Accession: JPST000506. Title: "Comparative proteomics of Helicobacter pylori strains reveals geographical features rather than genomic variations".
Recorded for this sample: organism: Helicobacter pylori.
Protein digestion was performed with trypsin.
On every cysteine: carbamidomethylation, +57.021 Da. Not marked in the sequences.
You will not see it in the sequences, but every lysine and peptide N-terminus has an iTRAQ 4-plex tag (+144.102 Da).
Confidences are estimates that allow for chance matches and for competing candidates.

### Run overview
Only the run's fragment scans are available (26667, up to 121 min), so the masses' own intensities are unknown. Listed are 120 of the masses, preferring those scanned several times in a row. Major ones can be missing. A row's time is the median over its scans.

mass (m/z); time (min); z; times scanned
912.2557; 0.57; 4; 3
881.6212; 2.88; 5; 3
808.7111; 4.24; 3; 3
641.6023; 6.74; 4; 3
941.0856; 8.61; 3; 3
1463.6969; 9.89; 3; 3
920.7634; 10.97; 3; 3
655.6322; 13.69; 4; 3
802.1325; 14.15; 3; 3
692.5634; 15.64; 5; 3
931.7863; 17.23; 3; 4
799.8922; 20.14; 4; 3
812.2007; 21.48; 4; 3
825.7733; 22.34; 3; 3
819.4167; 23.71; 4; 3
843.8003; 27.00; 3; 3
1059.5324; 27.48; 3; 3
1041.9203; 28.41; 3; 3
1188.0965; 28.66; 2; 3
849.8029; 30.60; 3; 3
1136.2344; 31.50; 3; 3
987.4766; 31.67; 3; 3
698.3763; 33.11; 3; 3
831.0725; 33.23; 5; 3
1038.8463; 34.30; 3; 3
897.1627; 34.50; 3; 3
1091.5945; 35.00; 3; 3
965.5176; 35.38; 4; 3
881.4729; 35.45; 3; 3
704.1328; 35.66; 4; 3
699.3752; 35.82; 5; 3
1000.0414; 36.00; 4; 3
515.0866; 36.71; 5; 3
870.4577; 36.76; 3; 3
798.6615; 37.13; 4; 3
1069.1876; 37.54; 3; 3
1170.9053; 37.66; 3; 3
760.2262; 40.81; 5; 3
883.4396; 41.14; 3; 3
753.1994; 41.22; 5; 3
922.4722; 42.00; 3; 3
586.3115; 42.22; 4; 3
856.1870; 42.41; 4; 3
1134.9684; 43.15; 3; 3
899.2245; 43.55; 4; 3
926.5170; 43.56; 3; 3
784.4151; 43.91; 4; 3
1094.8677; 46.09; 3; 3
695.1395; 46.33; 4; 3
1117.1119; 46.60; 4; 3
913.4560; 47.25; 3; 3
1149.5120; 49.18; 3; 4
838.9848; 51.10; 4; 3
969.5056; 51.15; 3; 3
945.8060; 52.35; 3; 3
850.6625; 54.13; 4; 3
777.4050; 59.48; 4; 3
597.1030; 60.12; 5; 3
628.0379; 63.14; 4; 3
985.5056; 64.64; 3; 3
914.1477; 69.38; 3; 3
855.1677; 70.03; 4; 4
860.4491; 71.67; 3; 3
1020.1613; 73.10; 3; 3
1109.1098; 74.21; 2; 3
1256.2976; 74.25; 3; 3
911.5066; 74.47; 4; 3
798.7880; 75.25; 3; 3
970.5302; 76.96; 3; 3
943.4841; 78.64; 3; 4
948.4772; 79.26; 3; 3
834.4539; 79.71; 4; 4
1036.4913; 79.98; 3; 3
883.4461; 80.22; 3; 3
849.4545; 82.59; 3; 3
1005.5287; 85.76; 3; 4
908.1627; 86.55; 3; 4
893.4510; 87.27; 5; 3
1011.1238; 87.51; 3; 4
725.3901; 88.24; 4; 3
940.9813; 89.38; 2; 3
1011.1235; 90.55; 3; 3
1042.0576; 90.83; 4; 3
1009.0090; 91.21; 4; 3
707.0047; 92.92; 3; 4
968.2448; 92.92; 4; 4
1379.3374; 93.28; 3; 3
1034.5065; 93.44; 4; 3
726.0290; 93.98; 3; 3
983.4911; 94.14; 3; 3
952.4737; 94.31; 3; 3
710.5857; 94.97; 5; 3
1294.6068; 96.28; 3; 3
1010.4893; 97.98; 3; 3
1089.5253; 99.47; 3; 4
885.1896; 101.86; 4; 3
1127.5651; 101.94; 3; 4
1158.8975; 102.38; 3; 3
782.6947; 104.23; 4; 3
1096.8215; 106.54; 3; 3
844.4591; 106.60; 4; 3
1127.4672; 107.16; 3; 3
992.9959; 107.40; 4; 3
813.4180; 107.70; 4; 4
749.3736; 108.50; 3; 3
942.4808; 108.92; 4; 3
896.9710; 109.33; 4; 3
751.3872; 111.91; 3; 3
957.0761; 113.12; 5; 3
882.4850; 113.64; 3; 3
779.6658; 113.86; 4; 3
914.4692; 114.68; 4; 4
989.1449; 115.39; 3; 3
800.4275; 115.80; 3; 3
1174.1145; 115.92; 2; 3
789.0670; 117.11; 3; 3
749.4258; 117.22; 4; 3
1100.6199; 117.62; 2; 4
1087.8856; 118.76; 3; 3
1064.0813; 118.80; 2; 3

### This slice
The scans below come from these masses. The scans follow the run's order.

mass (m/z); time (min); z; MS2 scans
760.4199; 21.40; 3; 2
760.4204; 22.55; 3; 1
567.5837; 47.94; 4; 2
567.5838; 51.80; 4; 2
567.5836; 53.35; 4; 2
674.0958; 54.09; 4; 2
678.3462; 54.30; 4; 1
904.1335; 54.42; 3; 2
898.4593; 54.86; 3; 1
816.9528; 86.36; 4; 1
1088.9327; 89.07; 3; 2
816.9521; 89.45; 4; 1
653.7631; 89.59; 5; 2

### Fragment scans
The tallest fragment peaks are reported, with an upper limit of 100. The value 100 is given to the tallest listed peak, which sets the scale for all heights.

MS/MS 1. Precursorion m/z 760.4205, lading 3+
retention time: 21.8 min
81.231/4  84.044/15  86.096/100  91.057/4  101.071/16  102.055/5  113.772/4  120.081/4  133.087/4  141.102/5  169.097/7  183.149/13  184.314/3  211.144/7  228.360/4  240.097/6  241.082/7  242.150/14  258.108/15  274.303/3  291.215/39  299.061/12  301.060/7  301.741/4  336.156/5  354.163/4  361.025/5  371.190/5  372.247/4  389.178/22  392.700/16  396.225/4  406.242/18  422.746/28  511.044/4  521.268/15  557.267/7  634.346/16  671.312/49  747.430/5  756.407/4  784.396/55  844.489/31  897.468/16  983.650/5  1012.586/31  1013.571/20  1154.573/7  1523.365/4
Plausible peptides:
1. EDPANILQELPAPLLDDK [secure]
Annotated peaks: 291.215 y1 | 406.242 y2 | 521.268 y3 | 634.346 y4 | 747.430 y5 | 844.489 y6 | 422.746 y6^2 | 1012.586 y8 | 389.178 b2 | 557.267 b4 | 671.312 b5 | 784.396 b6 | 897.468 b7 | 1154.573 b9 | 141.102 internal PA-CO | 169.097 internal PA | 183.149 internal LP-CO | 211.144 internal LP | 240.097 internal QE-H2O | 242.150 internal LQ | 258.108 internal QE | 371.190 internal LQE | 396.225 internal PANI | 84.044 immonium E-H2O | 86.096 immonium L/I | 101.071 immonium Q | 102.055 immonium E

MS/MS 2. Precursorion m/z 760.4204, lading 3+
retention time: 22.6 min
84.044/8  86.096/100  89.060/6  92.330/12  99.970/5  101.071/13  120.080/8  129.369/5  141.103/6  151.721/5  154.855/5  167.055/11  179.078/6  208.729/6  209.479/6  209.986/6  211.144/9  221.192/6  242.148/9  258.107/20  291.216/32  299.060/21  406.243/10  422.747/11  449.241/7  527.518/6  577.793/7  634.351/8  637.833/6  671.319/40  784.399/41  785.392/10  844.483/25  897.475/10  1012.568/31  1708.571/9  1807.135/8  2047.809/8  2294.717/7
Same precursor as scan 1. Shared peaks include scan 1's b6, b7, y1, y2, y4, y6, y6^2 and y8.
Plausible peptides:
1. EDPANILQELPAPLLDDK [probable]
Annotated peaks: 291.216 y1 | 406.243 y2 | 634.351 y4 | 844.483 y6 | 422.747 y6^2 | 1012.568 y8 | 671.319 b5 | 784.399 b6 | 897.475 b7 | 211.144 internal LP | 242.148 internal LQ | 258.107 internal QE | 84.044 immonium E-H2O | 86.096 immonium L/I | 101.071 immonium Q

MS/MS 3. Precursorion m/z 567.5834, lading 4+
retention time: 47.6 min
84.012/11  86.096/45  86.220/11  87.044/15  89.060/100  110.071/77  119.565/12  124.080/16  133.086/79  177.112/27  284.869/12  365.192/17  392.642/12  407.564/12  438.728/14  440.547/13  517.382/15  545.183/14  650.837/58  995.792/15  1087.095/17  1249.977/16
Plausible peptides:
1. GRNEQFPVLDHLLSIIK [uncertain]
Annotated peaks: 517.382 y3 | 365.192 b5^2 | 438.728 b6^2 | 650.837 b10^2 | 86.096 immonium L/I | 110.071 immonium H

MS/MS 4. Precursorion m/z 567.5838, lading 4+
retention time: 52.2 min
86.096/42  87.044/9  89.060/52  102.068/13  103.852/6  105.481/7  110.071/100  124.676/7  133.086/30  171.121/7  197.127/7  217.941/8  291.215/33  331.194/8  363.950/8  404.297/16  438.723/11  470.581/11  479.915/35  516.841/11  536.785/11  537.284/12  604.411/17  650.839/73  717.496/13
Plausible peptides:
1. GRNEQFPVLDHLLSIIK [secure]
Annotated peaks: 291.215 y1 | 404.297 y2 | 604.411 y4 | 717.496 y5 | 438.723 b6^2 | 536.785 b8^2 | 650.839 b10^2 | 479.915 b11^3 | 197.127 internal PV | 86.096 immonium L/I | 110.071 immonium H | 537.284 b8^2 isotope

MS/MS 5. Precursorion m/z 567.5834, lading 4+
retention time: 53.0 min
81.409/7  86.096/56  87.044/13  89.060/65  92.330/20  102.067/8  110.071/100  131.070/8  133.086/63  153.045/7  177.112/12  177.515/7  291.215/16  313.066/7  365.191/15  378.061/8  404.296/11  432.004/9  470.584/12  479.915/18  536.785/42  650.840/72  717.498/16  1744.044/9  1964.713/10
Same precursor as scan 4. Shared peaks include scan 4's b8^2, b10^2, b11^3, y1, y2 and y5.
Plausible peptides:
1. GRNEQFPVLDHLLSIIK [probable]
Annotated peaks: 291.215 y1 | 404.296 y2 | 717.498 y5 | 365.191 b5^2 | 536.785 b8^2 | 650.840 b10^2 | 479.915 b11^3 | 86.096 immonium L/I | 110.071 immonium H

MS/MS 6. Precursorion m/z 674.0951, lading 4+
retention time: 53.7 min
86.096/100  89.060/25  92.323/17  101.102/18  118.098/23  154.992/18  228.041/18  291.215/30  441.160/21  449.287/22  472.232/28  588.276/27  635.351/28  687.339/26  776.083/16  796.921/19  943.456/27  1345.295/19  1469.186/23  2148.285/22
Plausible peptides:
1. AEAGDVANAILDGTDAVMLSGESAK [probable]
Annotated peaks: 291.215 y1 | 449.287 y3 | 635.351 y5 | 588.276 b5 | 687.339 b6 | 943.456 b9 | 86.096 immonium L/I

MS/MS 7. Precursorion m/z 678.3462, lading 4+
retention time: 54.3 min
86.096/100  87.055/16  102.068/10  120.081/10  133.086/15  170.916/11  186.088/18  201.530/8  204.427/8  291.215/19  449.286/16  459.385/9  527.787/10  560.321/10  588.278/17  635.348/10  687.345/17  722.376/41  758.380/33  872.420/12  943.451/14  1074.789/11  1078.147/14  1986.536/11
Plausible peptides:
1. AEAGDVANAILDGTDAVM(+15.99)LSGESAK selected as M+1 [probable]
Annotated peaks: 291.215 y1 | 449.286 y3 | 635.348 y5 | 722.376 y6 | 588.278 b5 | 687.345 b6 | 758.380 b7 | 872.420 b8 | 943.451 b9 | 560.321 y4-H2O | 186.088 internal AN | 86.096 immonium L/I | 87.055 immonium N

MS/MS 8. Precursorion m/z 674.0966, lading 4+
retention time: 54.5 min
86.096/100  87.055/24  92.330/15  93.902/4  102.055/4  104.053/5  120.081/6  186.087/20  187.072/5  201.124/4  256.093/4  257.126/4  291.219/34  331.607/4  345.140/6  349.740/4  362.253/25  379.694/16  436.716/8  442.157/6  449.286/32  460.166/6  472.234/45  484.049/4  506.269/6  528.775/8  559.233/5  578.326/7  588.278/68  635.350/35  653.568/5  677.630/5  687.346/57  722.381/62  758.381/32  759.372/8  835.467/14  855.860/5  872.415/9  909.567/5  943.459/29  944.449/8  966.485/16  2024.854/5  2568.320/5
The same precursor as scan 6. The peaks in common include scan 6's b5, b6, b9, y1, y3 and y5.
Plausible peptides:
1. AEAGDVANAILDGTDAVMLSGESAK [secure]
Annotated peaks: 291.219 y1 | 362.253 y2 | 449.286 y3 | 578.326 y4 | 635.350 y5 | 722.381 y6 | 835.467 y7 | 588.278 b5 | 687.346 b6 | 758.381 b7 | 872.415 b8 | 943.459 b9 | 186.087 internal AN | 187.072 internal DA | 201.124 internal LS | 257.126 internal ANA | 345.140 internal GTDA | 86.096 immonium L/I | 87.055 immonium N | 102.055 immonium E | 104.053 immonium M

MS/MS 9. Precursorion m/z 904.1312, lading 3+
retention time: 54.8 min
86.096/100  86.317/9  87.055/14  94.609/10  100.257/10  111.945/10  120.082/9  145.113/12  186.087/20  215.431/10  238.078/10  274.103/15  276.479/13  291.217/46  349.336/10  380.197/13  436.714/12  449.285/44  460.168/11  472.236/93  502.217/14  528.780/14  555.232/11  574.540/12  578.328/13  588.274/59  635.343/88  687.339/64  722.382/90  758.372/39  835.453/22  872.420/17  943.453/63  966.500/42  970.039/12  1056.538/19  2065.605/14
Plausible peptides:
1. AEAGDVANAILDGTDAVM(+15.99)LSGESAK selected as M+1 [secure]
Annotated peaks: 291.217 y1 | 449.285 y3 | 578.328 y4 | 635.343 y5 | 722.382 y6 | 835.453 y7 | 588.274 b5 | 687.339 b6 | 758.372 b7 | 872.420 b8 | 943.453 b9 | 1056.538 b10 | 186.087 internal AN | 274.103 internal DGT | 86.096 immonium L/I | 87.055 immonium N

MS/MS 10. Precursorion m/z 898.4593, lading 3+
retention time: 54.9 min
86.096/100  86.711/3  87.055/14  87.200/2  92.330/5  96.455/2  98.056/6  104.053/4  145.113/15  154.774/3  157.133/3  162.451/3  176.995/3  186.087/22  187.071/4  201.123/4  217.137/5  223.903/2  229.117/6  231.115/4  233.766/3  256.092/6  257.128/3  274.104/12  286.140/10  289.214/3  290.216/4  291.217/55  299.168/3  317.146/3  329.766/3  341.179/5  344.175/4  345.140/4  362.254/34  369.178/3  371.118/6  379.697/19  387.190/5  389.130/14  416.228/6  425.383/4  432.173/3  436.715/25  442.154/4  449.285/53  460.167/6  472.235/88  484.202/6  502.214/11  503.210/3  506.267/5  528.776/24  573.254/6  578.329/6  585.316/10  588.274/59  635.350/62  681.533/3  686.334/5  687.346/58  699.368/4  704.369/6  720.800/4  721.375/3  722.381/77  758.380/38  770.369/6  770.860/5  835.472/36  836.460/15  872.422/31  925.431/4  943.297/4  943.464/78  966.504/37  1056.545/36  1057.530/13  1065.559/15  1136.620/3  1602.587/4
Same neutral mass as scan 8, at another charge and at about the same time. Recurring here: that scan's b9, y1, y2, y3, y4, y5, y6 and y7.
Plausible peptides:
1. AEAGDVANAILDGTDAVMLSGESAK [secure]
Annotated peaks: 291.217 y1 | 362.254 y2 | 449.285 y3 | 578.329 y4 | 635.350 y5 | 722.381 y6 | 835.472 y7 | 966.504 y8 | 1065.559 y9 | 1136.620 y10 | 416.228 b3 | 588.274 b5 | 687.346 b6 | 758.380 b7 | 872.422 b8 | 943.464 b9 | 1056.545 b10 | 704.369 y6-H2O | 186.087 internal AN | 187.071 internal DA | 201.123 internal LS | 229.117 internal LD | 231.115 internal VM | 256.092 internal DGT-H2O | 257.128 internal ANA | 274.104 internal DGT | 286.140 internal DVA | 345.140 internal GTDA | 387.190 internal LDGT | 389.130 internal DGTD | 86.096 immonium L/I | 87.055 immonium N | 104.053 immonium M

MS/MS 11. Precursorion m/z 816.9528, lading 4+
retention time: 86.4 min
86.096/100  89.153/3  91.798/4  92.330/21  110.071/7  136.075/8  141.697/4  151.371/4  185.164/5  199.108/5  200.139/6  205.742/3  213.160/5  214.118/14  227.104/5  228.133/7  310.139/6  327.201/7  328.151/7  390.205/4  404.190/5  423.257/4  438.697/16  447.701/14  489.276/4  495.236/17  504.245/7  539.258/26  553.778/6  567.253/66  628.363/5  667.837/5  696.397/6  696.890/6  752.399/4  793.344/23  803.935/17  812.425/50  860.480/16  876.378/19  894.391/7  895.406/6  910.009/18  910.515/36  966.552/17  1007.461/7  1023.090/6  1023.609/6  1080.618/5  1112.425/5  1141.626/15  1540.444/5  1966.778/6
Plausible peptides:
1. DSGYPETLVNLIVLSQHLGKPPEVTNR [secure]
Annotated peaks: 390.205 y3 | 489.276 y4 | 812.425 y7 | 1141.626 y9 | 696.397 y11^2 | 803.935 y13^2 | 860.480 y14^2 | 910.009 y15^2 | 966.552 y16^2 | 1023.090 y17^2 | 404.190 b3 | 567.253 b4 | 793.344 b6 | 894.391 b7 | 1007.461 b8 | 876.378 b7-H2O | 539.258 a4 | 185.164 internal LV-CO | 200.139 internal NL-CO | 213.160 internal LV | 214.118 internal VN | 228.133 internal NL | 310.139 internal PET-H2O | 327.201 internal LVN | 328.151 internal PET | 86.096 immonium L/I | 110.071 immonium H | 136.075 immonium Y | 910.515 y15^2 isotope

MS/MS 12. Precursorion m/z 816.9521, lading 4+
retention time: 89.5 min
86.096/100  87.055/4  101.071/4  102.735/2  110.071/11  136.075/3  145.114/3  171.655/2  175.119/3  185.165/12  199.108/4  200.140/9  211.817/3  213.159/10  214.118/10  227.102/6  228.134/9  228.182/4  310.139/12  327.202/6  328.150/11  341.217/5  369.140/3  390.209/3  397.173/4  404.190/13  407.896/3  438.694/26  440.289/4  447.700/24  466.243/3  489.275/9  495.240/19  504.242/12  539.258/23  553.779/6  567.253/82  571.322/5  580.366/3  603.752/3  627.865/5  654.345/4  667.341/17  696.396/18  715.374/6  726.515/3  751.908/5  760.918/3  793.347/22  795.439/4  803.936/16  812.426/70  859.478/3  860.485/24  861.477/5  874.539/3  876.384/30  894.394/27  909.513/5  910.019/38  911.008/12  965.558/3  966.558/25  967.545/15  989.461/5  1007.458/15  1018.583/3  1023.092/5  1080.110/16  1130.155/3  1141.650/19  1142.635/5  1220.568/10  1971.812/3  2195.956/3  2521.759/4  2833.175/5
The same precursor as scan 11, but 3 min later. Recurring here: that scan's y7, y9, y11^2, y13^2, y14^2, y15^2, y16^2 and y17^2.
Plausible peptides:
1. DSGYPETLVNLIVLSQHLGKPPEVTNR [secure]
Annotated peaks: 175.119 y1 | 390.209 y3 | 489.275 y4 | 715.374 y6 | 812.426 y7 | 1141.650 y9 | 571.322 y9^2 | 627.865 y10^2 | 696.396 y11^2 | 803.936 y13^2 | 860.485 y14^2 | 910.019 y15^2 | 966.558 y16^2 | 1023.092 y17^2 | 1080.110 y18^2 | 404.190 b3 | 567.253 b4 | 793.347 b6 | 894.394 b7 | 1220.568 b10 | 751.908 y12-NH3^2 | 795.439 y13-NH3^2 | 876.384 b7-H2O | 989.461 b8-H2O | 539.258 a4 | 185.165 internal LV-CO | 199.108 internal PE-CO | 200.140 internal NL-CO | 213.159 internal LV | 214.118 internal VN | 227.102 internal PE | 228.134 internal NL | 310.139 internal PET-H2O | 327.202 internal LVN | 328.150 internal PET | 341.217 internal NLI | 440.289 internal LVNL | 466.243 internal LSQH | 580.366 internal HLGK | 654.345 internal PETLVN | 86.096 immonium L/I | 87.055 immonium N | 101.071 immonium Q | 110.071 immonium H | 136.075 immonium Y

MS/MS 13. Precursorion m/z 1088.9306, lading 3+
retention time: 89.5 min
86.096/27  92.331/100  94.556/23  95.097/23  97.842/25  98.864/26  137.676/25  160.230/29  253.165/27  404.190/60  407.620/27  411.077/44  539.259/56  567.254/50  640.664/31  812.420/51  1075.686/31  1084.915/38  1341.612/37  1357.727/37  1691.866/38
The same neutral mass as scan 12, at another charge and at about the same time. Shared peaks include that scan's b3, b4 and y7.
Plausible peptides:
1. DSGYPETLVNLIVLSQHLGKPPEVTNR [uncertain]
Annotated peaks: 812.420 y7 | 404.190 b3 | 567.254 b4 | 539.259 a4 | 86.096 immonium L/I

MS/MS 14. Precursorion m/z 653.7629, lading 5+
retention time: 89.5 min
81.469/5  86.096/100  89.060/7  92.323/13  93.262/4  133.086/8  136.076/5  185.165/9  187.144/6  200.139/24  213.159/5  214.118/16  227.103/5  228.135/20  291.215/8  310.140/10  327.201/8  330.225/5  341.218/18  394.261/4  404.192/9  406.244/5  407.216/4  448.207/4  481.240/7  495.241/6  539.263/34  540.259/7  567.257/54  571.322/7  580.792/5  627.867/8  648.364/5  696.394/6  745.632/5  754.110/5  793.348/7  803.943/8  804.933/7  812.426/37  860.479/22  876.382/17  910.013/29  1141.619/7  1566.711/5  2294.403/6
Same neutral mass as scan 12, at another charge and at about the same time. Recurring here: scan 12's b6, y7, y9^2, y10^2, y11^2, y13^2, y14^2 and y15^2.
Plausible peptides:
1. DSGYPETLVNLIVLSQHLGKPPEVTNR [probable]
Annotated peaks: 812.426 y7 | 571.322 y9^2 | 627.867 y10^2 | 696.394 y11^2 | 803.943 y13^2 | 860.479 y14^2 | 910.013 y15^2 | 404.192 b3 | 567.257 b4 | 793.348 b6 | 876.382 b7-H2O | 185.165 internal LV-CO | 200.139 internal NL-CO | 213.159 internal LV | 214.118 internal VN | 227.103 internal PE | 228.135 internal NL | 327.201 internal LVN | 330.225 internal GK | 341.218 internal NLI | 86.096 immonium L/I | 136.076 immonium Y

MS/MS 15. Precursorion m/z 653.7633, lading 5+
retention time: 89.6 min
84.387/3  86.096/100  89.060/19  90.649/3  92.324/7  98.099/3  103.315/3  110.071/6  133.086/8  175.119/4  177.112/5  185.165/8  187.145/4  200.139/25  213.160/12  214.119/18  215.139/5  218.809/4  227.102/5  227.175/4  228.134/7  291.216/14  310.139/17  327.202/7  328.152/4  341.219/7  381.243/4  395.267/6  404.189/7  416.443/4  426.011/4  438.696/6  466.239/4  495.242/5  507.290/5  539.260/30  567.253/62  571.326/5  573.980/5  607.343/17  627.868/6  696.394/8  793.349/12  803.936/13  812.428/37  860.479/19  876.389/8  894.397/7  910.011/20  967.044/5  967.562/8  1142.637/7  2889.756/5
Same neutral mass as scan 12, in a different charge state and at about the same time. Shared peaks include scan 12's y1, y7, y9^2, y10^2, y11^2, y13^2, y14^2 and y15^2.
Plausible peptides:
1. DSGYPETLVNLIVLSQHLGKPPEVTNR [secure]
Annotated peaks: 175.119 y1 | 812.428 y7 | 571.326 y9^2 | 627.868 y10^2 | 696.394 y11^2 | 507.290 y12^3 | 803.936 y13^2 | 860.479 y14^2 | 910.011 y15^2 | 404.189 b3 | 567.253 b4 | 793.349 b6 | 894.397 b7 | 876.389 b7-H2O | 539.260 a4 | 185.165 internal LV-CO | 187.145 internal TL-CO | 200.139 internal NL-CO | 213.160 internal LV | 214.119 internal VN | 215.139 internal TL | 227.102 internal PE | 227.175 internal LI | 228.134 internal NL | 310.139 internal PET-H2O | 327.202 internal LVN | 328.152 internal PET | 341.219 internal NLI | 466.239 internal LSQH | 86.096 immonium L/I | 110.071 immonium H

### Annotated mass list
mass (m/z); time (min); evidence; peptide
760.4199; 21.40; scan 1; EDPANILQELPAPLLDDK
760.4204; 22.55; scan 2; EDPANILQELPAPLLDDK
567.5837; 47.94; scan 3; GRNEQFPVLDHLLSIIK (uncertain)
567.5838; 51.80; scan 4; GRNEQFPVLDHLLSIIK
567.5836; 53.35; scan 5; GRNEQFPVLDHLLSIIK
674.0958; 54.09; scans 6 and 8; AEAGDVANAILDGTDAVMLSGESAK
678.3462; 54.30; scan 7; AEAGDVANAILDGTDAVM(+15.99)LSGESAK selected as M+1
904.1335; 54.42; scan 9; AEAGDVANAILDGTDAVM(+15.99)LSGESAK selected as M+1
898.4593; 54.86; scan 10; AEAGDVANAILDGTDAVMLSGESAK
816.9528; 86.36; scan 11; DSGYPETLVNLIVLSQHLGKPPEVTNR
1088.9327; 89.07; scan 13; DSGYPETLVNLIVLSQHLGKPPEVTNR (uncertain)
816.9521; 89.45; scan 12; DSGYPETLVNLIVLSQHLGKPPEVTNR
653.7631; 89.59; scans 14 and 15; DSGYPETLVNLIVLSQHLGKPPEVTNR